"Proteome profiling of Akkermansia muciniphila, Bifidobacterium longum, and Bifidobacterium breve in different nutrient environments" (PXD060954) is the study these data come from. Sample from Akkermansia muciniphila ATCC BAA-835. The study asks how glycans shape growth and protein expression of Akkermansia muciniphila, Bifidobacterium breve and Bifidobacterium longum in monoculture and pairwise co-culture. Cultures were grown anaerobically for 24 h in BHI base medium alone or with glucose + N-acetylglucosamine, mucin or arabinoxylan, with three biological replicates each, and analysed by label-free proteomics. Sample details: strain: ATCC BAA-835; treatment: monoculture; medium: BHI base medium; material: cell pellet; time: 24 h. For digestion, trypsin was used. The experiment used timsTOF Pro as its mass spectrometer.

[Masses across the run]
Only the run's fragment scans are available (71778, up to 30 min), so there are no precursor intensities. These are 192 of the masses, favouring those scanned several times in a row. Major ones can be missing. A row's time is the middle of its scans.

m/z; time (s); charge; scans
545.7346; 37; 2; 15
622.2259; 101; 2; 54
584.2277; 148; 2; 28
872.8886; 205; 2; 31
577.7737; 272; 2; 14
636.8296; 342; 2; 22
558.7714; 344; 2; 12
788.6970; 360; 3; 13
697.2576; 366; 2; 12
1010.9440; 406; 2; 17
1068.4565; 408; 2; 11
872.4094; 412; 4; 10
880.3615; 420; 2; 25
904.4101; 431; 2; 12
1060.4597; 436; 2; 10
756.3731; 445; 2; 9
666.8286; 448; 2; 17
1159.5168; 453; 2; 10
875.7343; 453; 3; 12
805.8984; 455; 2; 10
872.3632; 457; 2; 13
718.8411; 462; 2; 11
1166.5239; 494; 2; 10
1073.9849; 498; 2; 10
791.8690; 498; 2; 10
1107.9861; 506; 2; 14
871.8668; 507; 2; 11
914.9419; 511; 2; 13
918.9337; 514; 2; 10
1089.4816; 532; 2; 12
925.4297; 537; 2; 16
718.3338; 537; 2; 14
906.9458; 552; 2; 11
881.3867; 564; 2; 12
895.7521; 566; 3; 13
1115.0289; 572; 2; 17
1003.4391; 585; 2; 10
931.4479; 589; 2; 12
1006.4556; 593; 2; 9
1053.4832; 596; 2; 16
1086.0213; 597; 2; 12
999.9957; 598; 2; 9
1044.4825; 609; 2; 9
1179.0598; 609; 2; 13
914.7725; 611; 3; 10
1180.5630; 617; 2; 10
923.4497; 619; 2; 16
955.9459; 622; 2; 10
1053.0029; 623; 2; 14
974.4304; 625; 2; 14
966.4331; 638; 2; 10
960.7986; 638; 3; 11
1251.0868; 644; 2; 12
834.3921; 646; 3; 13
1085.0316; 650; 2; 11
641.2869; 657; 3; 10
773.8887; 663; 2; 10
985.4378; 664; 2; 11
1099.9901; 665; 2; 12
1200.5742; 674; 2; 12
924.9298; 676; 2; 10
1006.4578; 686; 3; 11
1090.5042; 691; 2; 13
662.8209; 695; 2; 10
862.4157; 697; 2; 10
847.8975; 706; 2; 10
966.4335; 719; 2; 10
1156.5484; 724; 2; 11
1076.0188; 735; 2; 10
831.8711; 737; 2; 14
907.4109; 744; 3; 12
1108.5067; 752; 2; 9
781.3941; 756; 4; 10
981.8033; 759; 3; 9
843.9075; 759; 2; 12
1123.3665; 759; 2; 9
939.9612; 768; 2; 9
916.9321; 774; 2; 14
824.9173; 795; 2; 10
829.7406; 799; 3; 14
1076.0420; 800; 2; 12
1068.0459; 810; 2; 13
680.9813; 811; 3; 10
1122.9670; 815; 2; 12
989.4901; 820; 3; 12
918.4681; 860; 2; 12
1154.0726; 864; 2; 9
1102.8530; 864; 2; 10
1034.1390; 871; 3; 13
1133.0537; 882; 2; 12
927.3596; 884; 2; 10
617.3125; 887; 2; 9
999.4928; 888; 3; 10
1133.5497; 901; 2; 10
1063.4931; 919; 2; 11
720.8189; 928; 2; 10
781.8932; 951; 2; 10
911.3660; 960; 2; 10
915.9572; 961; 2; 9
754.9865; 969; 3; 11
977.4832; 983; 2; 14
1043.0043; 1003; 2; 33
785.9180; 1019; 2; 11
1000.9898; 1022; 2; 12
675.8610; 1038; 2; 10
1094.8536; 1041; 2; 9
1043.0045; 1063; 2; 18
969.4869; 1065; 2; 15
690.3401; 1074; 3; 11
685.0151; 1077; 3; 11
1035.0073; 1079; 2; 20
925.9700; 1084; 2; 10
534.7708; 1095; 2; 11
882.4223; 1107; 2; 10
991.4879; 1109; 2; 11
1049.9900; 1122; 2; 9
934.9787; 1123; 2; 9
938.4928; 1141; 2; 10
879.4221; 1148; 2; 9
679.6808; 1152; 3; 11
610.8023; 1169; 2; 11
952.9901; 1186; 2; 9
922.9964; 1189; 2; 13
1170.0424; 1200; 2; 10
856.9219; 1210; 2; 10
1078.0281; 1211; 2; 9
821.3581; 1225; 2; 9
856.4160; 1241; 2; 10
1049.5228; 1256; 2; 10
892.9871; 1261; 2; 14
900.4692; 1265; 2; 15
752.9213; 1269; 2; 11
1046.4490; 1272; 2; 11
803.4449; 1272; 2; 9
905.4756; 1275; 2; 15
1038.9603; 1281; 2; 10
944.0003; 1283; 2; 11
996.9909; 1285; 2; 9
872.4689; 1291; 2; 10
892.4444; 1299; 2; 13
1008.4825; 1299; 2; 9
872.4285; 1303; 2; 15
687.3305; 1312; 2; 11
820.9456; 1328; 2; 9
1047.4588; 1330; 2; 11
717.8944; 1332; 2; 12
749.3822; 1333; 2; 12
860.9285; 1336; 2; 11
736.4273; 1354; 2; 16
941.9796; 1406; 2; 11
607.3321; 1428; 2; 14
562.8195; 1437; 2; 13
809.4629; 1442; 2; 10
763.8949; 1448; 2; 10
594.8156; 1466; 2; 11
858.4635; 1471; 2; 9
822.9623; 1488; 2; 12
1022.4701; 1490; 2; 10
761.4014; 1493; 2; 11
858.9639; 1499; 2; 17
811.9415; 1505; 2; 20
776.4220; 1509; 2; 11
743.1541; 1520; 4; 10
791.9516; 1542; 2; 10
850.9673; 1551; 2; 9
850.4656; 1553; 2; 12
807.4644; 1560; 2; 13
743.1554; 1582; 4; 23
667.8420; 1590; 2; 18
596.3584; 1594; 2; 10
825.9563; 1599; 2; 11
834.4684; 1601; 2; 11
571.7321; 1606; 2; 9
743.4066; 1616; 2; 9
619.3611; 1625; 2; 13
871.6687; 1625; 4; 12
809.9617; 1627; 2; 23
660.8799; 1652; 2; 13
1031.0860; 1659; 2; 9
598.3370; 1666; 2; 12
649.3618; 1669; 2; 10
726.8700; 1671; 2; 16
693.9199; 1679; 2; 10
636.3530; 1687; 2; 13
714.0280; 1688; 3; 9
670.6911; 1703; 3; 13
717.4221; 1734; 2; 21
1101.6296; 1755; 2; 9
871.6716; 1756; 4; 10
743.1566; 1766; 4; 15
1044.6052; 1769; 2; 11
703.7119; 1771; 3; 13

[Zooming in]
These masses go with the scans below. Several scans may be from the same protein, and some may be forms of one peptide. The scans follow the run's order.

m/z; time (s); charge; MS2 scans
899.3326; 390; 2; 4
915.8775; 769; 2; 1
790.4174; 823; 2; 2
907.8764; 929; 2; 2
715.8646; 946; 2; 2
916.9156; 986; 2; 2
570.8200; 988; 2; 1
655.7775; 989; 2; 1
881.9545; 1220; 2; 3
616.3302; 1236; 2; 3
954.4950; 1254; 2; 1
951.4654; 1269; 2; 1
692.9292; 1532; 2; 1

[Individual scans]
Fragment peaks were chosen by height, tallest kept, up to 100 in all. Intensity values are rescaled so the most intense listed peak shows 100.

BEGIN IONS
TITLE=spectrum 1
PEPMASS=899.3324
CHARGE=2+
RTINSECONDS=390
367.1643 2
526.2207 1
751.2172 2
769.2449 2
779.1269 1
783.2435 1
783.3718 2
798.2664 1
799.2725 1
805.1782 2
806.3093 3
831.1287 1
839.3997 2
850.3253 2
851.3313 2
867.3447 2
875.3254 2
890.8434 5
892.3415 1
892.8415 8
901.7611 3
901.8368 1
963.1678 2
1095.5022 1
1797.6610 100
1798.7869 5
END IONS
What it could be: none found

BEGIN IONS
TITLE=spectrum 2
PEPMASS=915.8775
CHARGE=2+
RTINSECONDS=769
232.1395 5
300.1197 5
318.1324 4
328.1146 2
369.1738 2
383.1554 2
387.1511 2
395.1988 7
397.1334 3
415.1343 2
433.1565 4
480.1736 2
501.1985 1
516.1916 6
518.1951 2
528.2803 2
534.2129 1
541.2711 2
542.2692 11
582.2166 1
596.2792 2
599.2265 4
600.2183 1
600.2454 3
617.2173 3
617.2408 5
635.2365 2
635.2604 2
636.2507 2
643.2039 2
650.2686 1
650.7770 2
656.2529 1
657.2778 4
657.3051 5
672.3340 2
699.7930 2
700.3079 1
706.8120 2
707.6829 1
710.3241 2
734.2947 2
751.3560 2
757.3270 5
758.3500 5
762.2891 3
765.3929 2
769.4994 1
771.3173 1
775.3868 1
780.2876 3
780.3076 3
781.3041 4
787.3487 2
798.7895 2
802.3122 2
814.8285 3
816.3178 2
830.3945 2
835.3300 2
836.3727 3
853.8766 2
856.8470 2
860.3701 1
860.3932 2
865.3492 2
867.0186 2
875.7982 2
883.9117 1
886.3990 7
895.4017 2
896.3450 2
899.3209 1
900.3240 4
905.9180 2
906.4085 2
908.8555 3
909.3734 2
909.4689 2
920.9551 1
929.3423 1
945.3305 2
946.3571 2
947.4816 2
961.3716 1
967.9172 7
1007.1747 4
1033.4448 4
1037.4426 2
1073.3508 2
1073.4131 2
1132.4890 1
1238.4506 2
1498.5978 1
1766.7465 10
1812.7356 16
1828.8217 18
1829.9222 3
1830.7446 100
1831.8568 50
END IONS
What it could be:
1. TTDDTTYM(+15.99)QTDFYGR, 99%
Protein: DUF4340 domain-containing protein (Amuc_0006, B2UL64)
Matched peaks:
- 232.1395: y2 +GR
- 395.1988: y3 +Y
- 542.2692: y4 +F
- 657.3051: y5 +D
- 758.3500: y6 +T
- 886.3990: y7 +Q
- 1033.4448: y8 +M(+15.99)
- 699.7930: y11 2+ +TTY
- 757.3270: y12 2+ +D
- 814.8285: y13 2+ +D
- 865.3492: y14 2+ +T
- 318.1324: b3 +TTD
- 433.1565: b4 +D
- 534.2129: b5 +T
- 635.2604: b6 +T
- 1073.4131: b9 +YM(+15.99)Q
- 856.8470: y14-NH3 2+
- 300.1197: b3-H2O
- 516.1916: b5-H2O
- 617.2408: b6-H2O
- 780.3076: b7-H2O
- 1830.7446: p

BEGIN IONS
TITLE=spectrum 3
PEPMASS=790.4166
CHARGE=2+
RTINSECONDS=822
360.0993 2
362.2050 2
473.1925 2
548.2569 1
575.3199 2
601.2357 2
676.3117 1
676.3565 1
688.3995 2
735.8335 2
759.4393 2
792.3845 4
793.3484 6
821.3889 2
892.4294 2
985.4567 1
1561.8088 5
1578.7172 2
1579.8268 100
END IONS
What it could be:
1. KAVFELAQTTETNK, 90%
Protein: DUF4340 domain-containing protein (Amuc_0006, B2UL64)
Matched peaks:
- 362.2050: y3 +TNK
- 821.3889: y7
- 892.4294: y8 +A
- 575.3199: b5
- 688.3995: b6 +L
- 759.4393: b7 +A
- 676.3117: y6-NH3
- 1579.8268: p

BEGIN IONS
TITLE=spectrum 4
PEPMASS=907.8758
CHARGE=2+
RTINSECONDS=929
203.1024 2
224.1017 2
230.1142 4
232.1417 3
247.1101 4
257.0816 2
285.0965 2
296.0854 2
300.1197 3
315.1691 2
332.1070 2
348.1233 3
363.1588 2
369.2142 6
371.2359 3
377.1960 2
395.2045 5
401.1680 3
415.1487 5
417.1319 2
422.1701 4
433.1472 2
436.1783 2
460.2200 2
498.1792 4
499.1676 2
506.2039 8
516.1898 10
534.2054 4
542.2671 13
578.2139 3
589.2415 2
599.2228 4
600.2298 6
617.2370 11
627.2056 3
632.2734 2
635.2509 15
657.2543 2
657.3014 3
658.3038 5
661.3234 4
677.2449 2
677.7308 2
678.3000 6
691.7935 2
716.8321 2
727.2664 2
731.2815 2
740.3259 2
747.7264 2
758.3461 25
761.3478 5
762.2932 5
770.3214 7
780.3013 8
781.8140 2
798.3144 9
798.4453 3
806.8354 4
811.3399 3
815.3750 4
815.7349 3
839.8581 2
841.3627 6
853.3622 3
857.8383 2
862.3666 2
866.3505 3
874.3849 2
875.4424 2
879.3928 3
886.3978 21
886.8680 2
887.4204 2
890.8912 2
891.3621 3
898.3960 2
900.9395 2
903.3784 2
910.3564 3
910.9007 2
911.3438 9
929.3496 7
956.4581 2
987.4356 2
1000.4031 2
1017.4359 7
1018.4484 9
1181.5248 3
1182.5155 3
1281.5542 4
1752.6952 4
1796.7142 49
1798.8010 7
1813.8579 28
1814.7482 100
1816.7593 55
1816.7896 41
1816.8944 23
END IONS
Against scan 2, this peptide measures about 16.00 Da lighter. Shared peaks include scan 2's b5, b6, y2, y3, y4, y5, y6 and y7. Moved by the same mass, divided by the ion's charge: that scan's y8 to 1017.4359, y11 2+ to 691.7935, y13 2+ to 806.8354.
What it could be:
1. TTDDTTYMQTDFYGR, 99%
Protein: DUF4340 domain-containing protein (Amuc_0006, B2UL64)
Matched peaks:
- 232.1417: y2 +GR
- 395.2045: y3 +Y
- 542.2671: y4 +F
- 657.3014: y5 +D
- 758.3461: y6 +T
- 886.3978: y7 +Q
- 1017.4359: y8 +M
- 1281.5542: y10 +TY
- 691.7935: y11 2+ +T
- 806.8354: y13 2+ +DD
- 203.1024: b2 +TT
- 534.2054: b5 +DDT
- 635.2509: b6 +T
- 798.3144: b7 +Y
- 929.3496: b8 +M
- 377.1960: y3-H2O
- 740.3259: y6-H2O
- 1000.4031: y8-NH3
- 632.2734: y10-H2O 2+
- 300.1197: b3-H2O
- 415.1487: b4-H2O
- 516.1898: b5-H2O
- 617.2370: b6-H2O
- 780.3013: b7-H2O
- 911.3438: b8-H2O
- 770.3214: a7
- 1814.7482: p
- 332.1070: internal-TDD

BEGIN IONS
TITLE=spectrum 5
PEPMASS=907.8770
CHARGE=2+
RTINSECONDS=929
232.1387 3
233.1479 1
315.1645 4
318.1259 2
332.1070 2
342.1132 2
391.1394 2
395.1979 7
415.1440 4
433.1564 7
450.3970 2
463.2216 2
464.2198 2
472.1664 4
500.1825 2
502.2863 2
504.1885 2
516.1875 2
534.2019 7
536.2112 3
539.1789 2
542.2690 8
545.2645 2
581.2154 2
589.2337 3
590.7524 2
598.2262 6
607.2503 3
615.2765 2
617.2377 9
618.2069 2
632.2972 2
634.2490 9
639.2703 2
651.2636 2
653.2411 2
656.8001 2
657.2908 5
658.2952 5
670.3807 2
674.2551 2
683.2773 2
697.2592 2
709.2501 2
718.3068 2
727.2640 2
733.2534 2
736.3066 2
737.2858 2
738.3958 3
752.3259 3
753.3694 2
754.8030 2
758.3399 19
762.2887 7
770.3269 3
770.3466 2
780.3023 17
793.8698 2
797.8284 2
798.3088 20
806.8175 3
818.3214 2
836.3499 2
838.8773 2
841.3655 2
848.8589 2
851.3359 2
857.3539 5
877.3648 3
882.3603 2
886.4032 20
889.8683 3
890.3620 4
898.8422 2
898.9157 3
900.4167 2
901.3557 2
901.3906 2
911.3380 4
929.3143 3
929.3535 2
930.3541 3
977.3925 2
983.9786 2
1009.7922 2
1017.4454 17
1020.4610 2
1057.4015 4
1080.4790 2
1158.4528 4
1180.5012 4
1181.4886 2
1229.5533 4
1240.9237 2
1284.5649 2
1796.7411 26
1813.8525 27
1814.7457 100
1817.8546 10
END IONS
Same precursor as scan 4 and at about the same time. Recurring here: that scan's y2, y3, y4, y5, y6, y7, y8 and y13 2+.
What it could be:
1. TTDDTTYMQTDFYGR, 99%
Protein: DUF4340 domain-containing protein (Amuc_0006, B2UL64)
Matched peaks:
- 232.1387: y2 +GR
- 395.1979: y3 +Y
- 542.2690: y4 +F
- 657.2908: y5 +D
- 758.3399: y6 +T
- 886.4032: y7 +Q
- 1017.4454: y8 +M
- 1180.5012: y9 +Y
- 590.7524: y9 2+
- 806.8175: y13 2+
- 857.3539: y14 2+ +T
- 318.1259: b3 +TTD
- 433.1564: b4 +D
- 534.2019: b5 +T
- 798.3088: b7 +TY
- 929.3535: b8 +M
- 1057.4015: b9 +Q
- 1158.4528: b10 +T
- 683.2773: y11-NH3 2+
- 797.8284: y13-H2O 2+
- 848.8589: y14-NH3 2+
- 415.1440: b4-H2O
- 516.1875: b5-H2O
- 617.2377: b6-H2O
- 780.3023: b7-H2O
- 911.3380: b8-H2O
- 901.3557: a8
- 1814.7457: p
- 332.1070: internal-TDD

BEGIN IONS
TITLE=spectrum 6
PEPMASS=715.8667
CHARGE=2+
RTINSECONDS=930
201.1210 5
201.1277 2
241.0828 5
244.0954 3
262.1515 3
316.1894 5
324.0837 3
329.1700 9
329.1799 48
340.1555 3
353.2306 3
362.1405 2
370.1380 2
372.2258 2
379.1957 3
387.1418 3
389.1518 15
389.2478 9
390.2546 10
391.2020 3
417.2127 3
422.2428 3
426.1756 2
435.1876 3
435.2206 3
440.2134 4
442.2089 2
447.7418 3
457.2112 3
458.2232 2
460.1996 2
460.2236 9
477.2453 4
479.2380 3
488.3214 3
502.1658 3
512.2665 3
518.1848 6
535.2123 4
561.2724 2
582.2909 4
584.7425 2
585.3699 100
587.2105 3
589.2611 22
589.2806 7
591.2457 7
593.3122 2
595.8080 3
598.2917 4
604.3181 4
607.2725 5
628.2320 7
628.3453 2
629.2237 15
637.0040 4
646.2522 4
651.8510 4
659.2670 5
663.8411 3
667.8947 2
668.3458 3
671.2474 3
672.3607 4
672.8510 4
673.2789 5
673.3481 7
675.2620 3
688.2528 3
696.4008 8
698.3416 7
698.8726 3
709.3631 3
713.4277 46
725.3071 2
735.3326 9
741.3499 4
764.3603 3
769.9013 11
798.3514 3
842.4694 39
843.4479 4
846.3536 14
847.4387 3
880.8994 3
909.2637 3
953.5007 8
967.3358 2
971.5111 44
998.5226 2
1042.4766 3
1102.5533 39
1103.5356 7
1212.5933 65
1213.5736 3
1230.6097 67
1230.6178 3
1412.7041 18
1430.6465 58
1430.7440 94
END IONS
What it could be:
1. SLQMEEQPVTLR, 99%
Protein: DUF4340 domain-containing protein (Amuc_0006, B2UL64)
Matched peaks:
- 389.2478: y3 +TLR
- 488.3214: y4 +V
- 585.3699: y5 +P
- 713.4277: y6 +Q
- 842.4694: y7 +E
- 971.5111: y8 +E
- 1102.5533: y9 +M
- 1230.6178: y10 +Q
- 672.3607: y11 2+ +L
- 201.1210: b2 +SL
- 329.1799: b3 +Q
- 460.2236: b4 +M
- 589.2611: b5 +E
- 846.3536: b7 +EQ
- 1042.4766: b9 +PV
- 372.2258: y3-NH3
- 696.4008: y6-NH3
- 953.5007: y8-H2O
- 1212.5933: y10-H2O
- 1213.5736: y10-NH3
- 663.8411: y11-NH3 2+
- 442.2089: b4-H2O

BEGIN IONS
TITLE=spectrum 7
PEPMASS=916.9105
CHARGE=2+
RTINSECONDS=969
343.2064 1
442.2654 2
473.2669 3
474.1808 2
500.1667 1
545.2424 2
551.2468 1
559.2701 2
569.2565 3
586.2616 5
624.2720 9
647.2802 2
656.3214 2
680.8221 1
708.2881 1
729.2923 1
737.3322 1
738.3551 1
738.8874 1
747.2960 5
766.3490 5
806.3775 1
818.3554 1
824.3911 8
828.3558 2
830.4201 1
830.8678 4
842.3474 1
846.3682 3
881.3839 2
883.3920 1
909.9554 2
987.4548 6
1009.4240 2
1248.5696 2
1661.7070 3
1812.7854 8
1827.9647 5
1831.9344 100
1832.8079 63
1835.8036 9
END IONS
What it could be:
1. ATEDGLC(+57.02)VYSISC(+57.02)TTR, 99%
Protein: Guanylate kinase (CXU22_08490, A0A2N8HD05)
Matched peaks:
- 624.2720: y5
- 824.3911: y7 +SI
- 987.4548: y8 +Y
- 766.3490: y13 2+
- 830.8678: y14 2+ +E
- 881.3839: y15 2+ +T
- 474.1808: b5
- 747.2960: b7 +LC(+57.02)
- 846.3682: b8 +V
- 1009.4240: b9 +Y
- 806.3775: y7-H2O
- 569.2565: b6-H2O
- 729.2923: b7-H2O
- 828.3558: b8-H2O
- 1832.8079: p

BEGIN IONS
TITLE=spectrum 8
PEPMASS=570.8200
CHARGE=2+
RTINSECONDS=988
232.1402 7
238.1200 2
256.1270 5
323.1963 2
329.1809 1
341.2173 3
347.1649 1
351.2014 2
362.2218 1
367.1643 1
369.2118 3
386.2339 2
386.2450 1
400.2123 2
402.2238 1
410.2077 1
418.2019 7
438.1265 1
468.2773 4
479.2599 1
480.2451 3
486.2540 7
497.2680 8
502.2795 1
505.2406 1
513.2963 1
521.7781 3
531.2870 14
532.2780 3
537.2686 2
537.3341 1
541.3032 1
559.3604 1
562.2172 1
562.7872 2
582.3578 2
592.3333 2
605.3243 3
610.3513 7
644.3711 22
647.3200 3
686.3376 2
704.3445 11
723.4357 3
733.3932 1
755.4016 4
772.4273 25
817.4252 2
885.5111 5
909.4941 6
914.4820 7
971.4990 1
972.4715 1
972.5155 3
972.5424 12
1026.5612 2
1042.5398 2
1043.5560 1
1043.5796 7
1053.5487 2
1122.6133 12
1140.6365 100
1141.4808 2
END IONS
What it could be:
1. PASLQLIADGR, 99%
Protein: Transport permease protein (Amuc_1379, B2UKT0)
Matched peaks:
- 232.1402: y2 +GR
- 347.1649: y3 +D
- 418.2019: y4 +A
- 531.2870: y5 +I
- 644.3711: y6 +L
- 772.4273: y7 +Q
- 885.5111: y8 +L
- 972.5424: y9 +S
- 1043.5796: y10 +A
- 256.1270: b3 +PAS
- 369.2118: b4 +L
- 497.2680: b5 +Q
- 610.3513: b6 +L
- 723.4357: b7 +I
- 909.4941: b9 +AD
- 755.4016: y7-NH3
- 1026.5612: y10-NH3
- 238.1200: b3-H2O
- 351.2014: b4-H2O
- 479.2599: b5-H2O
- 480.2451: b5-NH3
- 341.2173: a4
- 582.3578: a6
- 1140.6365: p
- 329.1809: internal-SLQ

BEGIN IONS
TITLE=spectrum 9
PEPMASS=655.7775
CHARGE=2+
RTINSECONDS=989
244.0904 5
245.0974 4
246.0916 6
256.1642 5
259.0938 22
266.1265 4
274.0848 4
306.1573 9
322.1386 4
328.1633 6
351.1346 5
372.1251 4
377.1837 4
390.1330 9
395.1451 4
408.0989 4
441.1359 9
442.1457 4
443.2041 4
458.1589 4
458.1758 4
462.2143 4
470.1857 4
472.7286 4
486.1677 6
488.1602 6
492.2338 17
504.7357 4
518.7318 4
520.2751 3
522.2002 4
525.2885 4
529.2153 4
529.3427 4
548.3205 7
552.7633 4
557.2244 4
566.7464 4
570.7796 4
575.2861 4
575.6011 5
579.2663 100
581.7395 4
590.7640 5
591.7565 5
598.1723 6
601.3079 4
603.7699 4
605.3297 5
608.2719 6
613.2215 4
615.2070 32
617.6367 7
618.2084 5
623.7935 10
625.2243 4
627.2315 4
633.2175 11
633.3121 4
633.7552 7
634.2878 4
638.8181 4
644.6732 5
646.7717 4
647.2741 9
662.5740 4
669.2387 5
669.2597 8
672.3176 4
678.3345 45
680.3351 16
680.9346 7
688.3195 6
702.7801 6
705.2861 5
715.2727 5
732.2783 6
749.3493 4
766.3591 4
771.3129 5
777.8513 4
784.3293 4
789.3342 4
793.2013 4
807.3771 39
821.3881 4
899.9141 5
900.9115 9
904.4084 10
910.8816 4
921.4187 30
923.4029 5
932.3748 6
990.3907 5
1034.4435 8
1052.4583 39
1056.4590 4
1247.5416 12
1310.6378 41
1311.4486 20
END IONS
What it could be:
1. EEMNEVSWMR, 99%
Protein: DUF4340 domain-containing protein (Amuc_0006, B2UL64)
Matched peaks:
- 306.1573: y2 +MR
- 492.2338: y3 +W
- 579.2663: y4 +S
- 678.3345: y5 +V
- 807.3771: y6 +E
- 921.4187: y7 +N
- 1052.4583: y8 +M
- 259.0938: b2 +EE
- 390.1330: b3 +M
- 633.2175: b5 +NE
- 732.2783: b6 +V
- 1034.4435: y8-H2O
- 615.2070: b5-H2O
- 646.7717: p-H2O 2+
- 244.0904: internal-NE

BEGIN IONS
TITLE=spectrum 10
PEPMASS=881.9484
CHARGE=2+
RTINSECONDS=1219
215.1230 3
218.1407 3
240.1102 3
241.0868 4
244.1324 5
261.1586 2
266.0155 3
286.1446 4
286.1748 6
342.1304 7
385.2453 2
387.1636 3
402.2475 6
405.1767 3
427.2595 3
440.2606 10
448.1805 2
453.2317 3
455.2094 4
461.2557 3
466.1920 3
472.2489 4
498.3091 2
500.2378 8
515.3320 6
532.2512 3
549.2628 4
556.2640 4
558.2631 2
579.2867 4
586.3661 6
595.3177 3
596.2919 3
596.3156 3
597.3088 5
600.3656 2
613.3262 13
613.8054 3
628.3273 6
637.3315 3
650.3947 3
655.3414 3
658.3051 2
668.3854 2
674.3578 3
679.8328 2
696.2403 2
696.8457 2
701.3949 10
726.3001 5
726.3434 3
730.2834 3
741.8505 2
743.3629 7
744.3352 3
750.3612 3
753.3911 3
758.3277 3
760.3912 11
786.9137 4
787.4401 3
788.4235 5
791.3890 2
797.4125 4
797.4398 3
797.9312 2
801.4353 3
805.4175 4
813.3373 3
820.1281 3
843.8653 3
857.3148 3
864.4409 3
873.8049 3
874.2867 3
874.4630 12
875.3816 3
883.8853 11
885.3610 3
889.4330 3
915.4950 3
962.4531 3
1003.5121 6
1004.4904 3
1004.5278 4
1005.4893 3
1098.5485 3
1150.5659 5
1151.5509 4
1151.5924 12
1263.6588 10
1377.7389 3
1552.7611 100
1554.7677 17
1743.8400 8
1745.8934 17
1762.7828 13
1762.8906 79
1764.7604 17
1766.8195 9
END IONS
What it could be:
1. GNSQLIFESSNALGLGR, 90%
Protein: Ice-binding protein C-terminal domain-containing protein (Amuc_0688, B2UPZ0)
Matched peaks:
- 402.2475: y4
- 515.3320: y5 +L
- 586.3661: y6 +A
- 787.4401: y8 +SN
- 874.4630: y9 +S
- 1003.5121: y10 +E
- 1150.5659: y11 +F
- 1263.6588: y12 +I
- 387.1636: b4
- 500.2378: b5 +L
- 613.3262: b6 +I
- 760.3912: b7 +F
- 889.4330: b8 +E
- 498.3091: y5-NH3
- 241.0868: b3-H2O
- 595.3177: b6-H2O
- 596.3156: b6-NH3
- 743.3629: b7-NH3
- 472.2489: a5
- 1762.8906: p

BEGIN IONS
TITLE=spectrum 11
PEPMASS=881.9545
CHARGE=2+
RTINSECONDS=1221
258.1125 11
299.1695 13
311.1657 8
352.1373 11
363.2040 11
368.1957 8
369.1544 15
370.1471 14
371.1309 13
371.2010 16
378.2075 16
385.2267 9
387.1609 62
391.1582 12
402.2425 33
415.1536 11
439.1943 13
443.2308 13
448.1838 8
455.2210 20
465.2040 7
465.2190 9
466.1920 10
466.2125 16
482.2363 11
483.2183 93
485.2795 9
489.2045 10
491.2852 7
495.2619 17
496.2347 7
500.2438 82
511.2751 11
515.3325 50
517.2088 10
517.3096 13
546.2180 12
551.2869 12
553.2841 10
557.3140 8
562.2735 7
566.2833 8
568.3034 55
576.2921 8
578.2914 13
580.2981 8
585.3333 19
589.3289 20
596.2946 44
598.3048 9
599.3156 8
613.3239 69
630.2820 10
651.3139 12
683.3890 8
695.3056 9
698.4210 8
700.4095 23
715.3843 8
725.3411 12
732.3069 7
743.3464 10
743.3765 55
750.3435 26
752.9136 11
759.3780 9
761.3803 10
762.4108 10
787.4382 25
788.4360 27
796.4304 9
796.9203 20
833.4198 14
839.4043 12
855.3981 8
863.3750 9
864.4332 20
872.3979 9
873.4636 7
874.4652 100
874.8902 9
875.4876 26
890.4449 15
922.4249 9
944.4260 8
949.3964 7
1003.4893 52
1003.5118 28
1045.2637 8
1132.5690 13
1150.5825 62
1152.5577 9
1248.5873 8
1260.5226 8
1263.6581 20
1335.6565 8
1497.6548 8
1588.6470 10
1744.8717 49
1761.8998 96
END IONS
The same precursor as scan 10 and at about the same time. The peaks in common include scan 10's b6, y4, y5, y8, y9, y10, y11 and y12.
What it could be:
1. GNSQLIFESSNALGLGR, 99%
Protein: Ice-binding protein C-terminal domain-containing protein (Amuc_0688, B2UPZ0)
Matched peaks:
- 402.2425: y4
- 515.3325: y5 +L
- 700.4095: y7 +NA
- 787.4382: y8 +S
- 874.4652: y9 +S
- 1003.5118: y10 +E
- 1150.5825: y11 +F
- 1263.6581: y12 +I
- 752.9136: y14 2+ +QL
- 796.4304: y15 2+ +S
- 387.1609: b4
- 500.2438: b5 +L
- 613.3239: b6 +I
- 1248.5873: b12
- 385.2267: y4-NH3
- 683.3890: y7-NH3
- 1132.5690: y11-H2O
- 369.1544: b4-H2O
- 482.2363: b5-H2O
- 483.2183: b5-NH3
- 596.2946: b6-NH3
- 743.3765: b7-NH3
- 872.3979: b8-NH3
- 585.3333: a6
- 299.1695: internal-NAL

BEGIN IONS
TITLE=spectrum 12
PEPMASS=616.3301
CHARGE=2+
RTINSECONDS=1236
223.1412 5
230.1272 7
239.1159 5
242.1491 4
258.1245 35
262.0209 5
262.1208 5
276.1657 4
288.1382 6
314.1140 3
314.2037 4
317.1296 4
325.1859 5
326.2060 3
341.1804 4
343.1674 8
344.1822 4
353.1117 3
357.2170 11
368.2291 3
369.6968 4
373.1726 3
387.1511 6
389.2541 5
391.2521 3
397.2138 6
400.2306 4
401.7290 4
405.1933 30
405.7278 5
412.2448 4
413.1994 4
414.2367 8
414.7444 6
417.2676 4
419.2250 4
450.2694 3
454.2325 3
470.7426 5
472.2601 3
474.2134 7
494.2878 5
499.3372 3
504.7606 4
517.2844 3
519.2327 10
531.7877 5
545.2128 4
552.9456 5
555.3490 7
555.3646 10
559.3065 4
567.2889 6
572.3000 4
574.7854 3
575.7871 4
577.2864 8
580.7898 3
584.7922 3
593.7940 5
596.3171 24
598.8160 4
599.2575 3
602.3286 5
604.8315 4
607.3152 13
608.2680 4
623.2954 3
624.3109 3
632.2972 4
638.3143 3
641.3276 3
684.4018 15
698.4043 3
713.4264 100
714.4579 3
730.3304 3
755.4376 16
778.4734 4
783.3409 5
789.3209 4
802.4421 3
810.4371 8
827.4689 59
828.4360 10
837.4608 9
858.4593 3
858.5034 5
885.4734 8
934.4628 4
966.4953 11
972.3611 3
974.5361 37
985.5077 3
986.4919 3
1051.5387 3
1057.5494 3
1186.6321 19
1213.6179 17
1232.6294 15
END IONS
What it could be:
1. AWFNPNLITR, 99%
Protein: Transport permease protein (Amuc_1379, B2UKT0)
Matched peaks:
- 276.1657: y2 +TR
- 389.2541: y3 +I
- 713.4264: y6 +PNL
- 357.2170: y6 2+
- 827.4689: y7 +N
- 414.2367: y7 2+
- 974.5361: y8 +F
- 258.1245: b2 +AW
- 405.1933: b3 +F
- 519.2327: b4 +N
- 730.3304: b6 +PN
- 1057.5494: b9 +LIT
- 810.4371: y7-NH3
- 405.7278: y7-NH3 2+
- 572.3000: y9-NH3 2+
- 599.2575: b5-NH3
- 230.1272: a2
- 325.1859: internal-PNL

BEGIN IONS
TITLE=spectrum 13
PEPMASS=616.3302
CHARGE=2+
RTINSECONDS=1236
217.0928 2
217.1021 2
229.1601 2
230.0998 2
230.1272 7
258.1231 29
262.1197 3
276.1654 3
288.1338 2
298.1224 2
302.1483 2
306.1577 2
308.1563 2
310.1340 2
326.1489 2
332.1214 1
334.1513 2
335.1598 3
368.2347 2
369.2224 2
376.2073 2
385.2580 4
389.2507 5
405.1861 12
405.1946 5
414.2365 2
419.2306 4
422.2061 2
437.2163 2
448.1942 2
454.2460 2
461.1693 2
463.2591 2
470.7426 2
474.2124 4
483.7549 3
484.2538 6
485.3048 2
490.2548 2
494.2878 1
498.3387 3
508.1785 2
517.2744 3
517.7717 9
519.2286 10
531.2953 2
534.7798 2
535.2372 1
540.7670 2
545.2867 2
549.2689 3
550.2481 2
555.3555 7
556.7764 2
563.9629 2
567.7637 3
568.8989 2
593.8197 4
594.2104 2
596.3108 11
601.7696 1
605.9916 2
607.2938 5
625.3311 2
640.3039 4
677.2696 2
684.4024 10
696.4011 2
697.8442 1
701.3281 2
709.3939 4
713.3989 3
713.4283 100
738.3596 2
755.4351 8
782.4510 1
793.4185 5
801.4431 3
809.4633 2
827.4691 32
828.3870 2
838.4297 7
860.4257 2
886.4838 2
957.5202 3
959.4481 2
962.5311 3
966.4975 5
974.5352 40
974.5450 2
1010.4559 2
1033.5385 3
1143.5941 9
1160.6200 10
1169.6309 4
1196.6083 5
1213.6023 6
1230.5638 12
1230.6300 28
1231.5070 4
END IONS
The same precursor as scan 12 and at about the same time. Recurring here: scan 12's b3, b4, y2, y3, y6, y7, y7 2+ and y8.
What it could be:
1. AWFNPNLITR, 99%
Protein: Transport permease protein (Amuc_1379, B2UKT0)
Matched peaks:
- 276.1654: y2 +TR
- 389.2507: y3 +I
- 713.4283: y6 +PNL
- 827.4691: y7 +N
- 414.2365: y7 2+
- 974.5450: y8 +F
- 1160.6200: y9 +W
- 258.1231: b2 +AW
- 405.1946: b3 +F
- 519.2286: b4 +N
- 485.3048: y4-NH3
- 696.4011: y6-NH3
- 809.4633: y7-H2O
- 957.5202: y8-NH3
- 1143.5941: y9-NH3
- 230.1272: a2
- 262.1197: internal-FN
- 306.1577: internal-WF-CO
- 334.1513: internal-WF
- 448.1942: internal-WFN

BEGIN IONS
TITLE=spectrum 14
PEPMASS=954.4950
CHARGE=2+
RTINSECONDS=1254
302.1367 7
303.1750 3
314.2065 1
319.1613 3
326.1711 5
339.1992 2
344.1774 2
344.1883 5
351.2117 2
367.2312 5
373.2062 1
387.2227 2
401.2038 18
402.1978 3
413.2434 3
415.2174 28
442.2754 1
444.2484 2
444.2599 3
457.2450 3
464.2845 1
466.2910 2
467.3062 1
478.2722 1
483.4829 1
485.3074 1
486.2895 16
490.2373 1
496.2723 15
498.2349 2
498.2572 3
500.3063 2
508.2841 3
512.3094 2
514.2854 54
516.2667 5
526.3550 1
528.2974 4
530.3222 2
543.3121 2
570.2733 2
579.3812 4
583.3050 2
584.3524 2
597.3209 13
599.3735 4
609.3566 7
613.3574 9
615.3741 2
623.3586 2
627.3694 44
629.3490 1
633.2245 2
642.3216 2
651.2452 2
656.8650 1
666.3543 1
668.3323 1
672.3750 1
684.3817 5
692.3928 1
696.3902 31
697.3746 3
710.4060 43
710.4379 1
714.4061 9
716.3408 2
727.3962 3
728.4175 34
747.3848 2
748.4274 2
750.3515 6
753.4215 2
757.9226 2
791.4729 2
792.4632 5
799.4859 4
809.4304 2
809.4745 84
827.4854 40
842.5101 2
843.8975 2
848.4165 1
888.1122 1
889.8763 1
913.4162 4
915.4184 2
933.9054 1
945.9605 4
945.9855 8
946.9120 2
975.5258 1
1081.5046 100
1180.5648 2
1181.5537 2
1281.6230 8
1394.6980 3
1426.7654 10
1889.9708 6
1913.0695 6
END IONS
What it could be:
1. TTPVTITLKEM(+15.99)SDDGKR, 55%
2. something unlisted, 45%
Protein: DUF4340 domain-containing protein (Amuc_0006, B2UL64), if the peptide is right
Matched peaks:
- 1081.5046: y9
- 613.3574: b6
- 714.4061: b7 +T
- 827.4854: b8 +L
- 457.2450: y4-H2O
- 696.3902: b7-H2O
- 809.4745: b8-H2O
- 945.9855: p-NH3 2+
- 314.2065: internal-VTI
- 512.3094: internal-PVTIT

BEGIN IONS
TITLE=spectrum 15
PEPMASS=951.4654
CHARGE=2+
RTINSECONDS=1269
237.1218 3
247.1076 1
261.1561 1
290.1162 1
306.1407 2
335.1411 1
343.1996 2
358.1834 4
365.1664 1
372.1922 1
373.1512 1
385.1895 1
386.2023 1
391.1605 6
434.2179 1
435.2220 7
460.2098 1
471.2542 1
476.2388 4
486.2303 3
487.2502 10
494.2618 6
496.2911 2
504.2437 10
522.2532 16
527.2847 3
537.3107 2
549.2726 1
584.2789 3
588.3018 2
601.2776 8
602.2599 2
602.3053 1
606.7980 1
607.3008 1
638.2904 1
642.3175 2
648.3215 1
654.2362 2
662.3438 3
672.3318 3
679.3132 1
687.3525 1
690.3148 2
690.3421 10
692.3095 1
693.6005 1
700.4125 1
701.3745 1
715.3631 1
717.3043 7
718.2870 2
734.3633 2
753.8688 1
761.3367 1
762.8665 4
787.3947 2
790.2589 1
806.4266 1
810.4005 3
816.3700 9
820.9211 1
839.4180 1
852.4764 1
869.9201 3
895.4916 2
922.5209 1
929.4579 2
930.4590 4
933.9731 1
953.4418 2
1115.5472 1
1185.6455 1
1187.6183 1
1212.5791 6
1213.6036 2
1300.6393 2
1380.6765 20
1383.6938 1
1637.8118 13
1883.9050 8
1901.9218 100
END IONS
What it could be:
1. YTLGSPAPWLVDDPENK, 99%
Protein: DUF4340 domain-containing protein (Amuc_0006, B2UL64)
Matched peaks:
- 261.1561: y2 +NK
- 487.2502: y4 +PE
- 717.3043: y6 +DD
- 816.3700: y7 +V
- 929.4579: y8 +L
- 1115.5472: y9 +W
- 1212.5791: y10 +P
- 606.7980: y10 2+
- 642.3175: y11 2+ +A
- 1380.6765: y12 +P
- 734.3633: y13 2+ +S
- 762.8665: y14 2+ +G
- 1637.8118: y15 +L
- 869.9201: y16 2+ +T
- 435.2220: b4
- 522.2532: b5 +S
- 690.3421: b7 +PA
- 787.3947: b8 +P
- 1185.6455: b11 +WLV
- 1300.6393: b12 +D
- 372.1922: y3-H2O
- 549.2726: y9-H2O 2+
- 753.8688: y14-H2O 2+
- 810.4005: y15-H2O 2+
- 247.1076: b2-H2O
- 504.2437: b5-H2O
- 672.3318: b7-H2O
- 237.1218: a2
- 494.2618: a5
- 1901.9218: p
- 496.2911: internal-PWLV
- 607.3008: y10 2+ isotope

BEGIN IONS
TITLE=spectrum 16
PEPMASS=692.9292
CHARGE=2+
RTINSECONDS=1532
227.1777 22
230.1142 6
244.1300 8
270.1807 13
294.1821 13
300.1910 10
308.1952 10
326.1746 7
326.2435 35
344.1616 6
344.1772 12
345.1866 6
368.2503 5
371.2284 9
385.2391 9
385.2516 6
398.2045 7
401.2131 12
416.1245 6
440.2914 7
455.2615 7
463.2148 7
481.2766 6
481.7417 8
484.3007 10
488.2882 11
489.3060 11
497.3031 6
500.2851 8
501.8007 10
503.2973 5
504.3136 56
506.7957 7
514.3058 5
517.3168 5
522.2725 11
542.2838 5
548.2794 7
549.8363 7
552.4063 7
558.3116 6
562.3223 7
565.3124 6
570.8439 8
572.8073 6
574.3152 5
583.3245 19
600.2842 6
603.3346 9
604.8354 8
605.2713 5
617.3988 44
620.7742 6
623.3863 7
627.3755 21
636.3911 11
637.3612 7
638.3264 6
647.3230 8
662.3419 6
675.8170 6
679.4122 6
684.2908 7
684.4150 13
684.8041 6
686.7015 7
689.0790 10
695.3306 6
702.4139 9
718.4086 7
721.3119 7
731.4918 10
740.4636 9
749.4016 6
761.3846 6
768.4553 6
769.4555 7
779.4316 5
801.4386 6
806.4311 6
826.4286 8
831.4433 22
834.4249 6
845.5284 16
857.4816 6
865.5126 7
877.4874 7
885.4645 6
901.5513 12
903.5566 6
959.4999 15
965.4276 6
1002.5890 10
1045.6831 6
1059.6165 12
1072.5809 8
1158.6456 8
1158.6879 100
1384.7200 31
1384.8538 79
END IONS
What it could be:
1. ILVGTGNILPLFK, 99%
Protein: DUF4340 domain-containing protein (Amuc_0006, B2UL64)
Matched peaks:
- 294.1821: y2 +FK
- 504.3136: y4 +PL
- 617.3988: y5 +L
- 901.5513: y8 +GNI
- 1002.5890: y9 +T
- 501.8007: y9 2+
- 1059.6165: y10 +G
- 1158.6879: y11 +V
- 636.3911: y12 2+ +L
- 227.1777: b2 +IL
- 326.2435: b3 +V
- 768.4553: b8
- 570.8439: y11-H2O 2+
- 627.3755: y12-H2O 2+
- 637.3612: b7-H2O
- 740.4636: a8
- 684.4150: p-NH3 2+
- 1384.8538: p
- 270.1807: internal-LVG
- 371.2284: internal-LVGT

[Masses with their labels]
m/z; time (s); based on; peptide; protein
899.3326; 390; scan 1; unknown; -
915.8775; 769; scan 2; TTDDTTYM(+15.99)QTDFYGR; DUF4340 domain-containing protein (B2UL64)
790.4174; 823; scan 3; KAVFELAQTTETNK; DUF4340 domain-containing protein (B2UL64)
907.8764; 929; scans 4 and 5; TTDDTTYMQTDFYGR; DUF4340 domain-containing protein (B2UL64)
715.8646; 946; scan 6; SLQMEEQPVTLR; DUF4340 domain-containing protein (B2UL64)
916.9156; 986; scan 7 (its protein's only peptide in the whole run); ATEDGLC(+57.02)VYSISC(+57.02)TTR; Guanylate kinase (A0A2N8HD05) (rests on one peptide)
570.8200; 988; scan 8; PASLQLIADGR; Transport permease protein (B2UKT0)
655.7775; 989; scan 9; EEMNEVSWMR; DUF4340 domain-containing protein (B2UL64)
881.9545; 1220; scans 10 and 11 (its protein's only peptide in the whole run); GNSQLIFESSNALGLGR; Ice-binding protein C-terminal domain-containing protein (B2UPZ0) (rests on one peptide)
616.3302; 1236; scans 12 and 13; AWFNPNLITR; Transport permease protein (B2UKT0)
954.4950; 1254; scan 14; TTPVTITLKEM(+15.99)SDDGKR (uncertain); DUF4340 domain-containing protein (B2UL64), if the peptide is right
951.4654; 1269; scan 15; YTLGSPAPWLVDDPENK; DUF4340 domain-containing protein (B2UL64)
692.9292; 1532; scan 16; ILVGTGNILPLFK; DUF4340 domain-containing protein (B2UL64)

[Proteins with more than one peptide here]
- Scans 2, 3, 4, 5, 6, 9, 15 and 16: 6 peptides of DUF4340 domain-containing protein (Amuc_0006, B2UL64). These scans cover residues 50-59, 148-179, 183-195, 301-312 and 334-347 of its 684 residues. Scan 14 may belong here too.
- Scans 8, 12 and 13: 2 peptides of Transport permease protein (Amuc_1379, B2UKT0). These scans cover residues 116-126 and 165-174 of its 370 residues.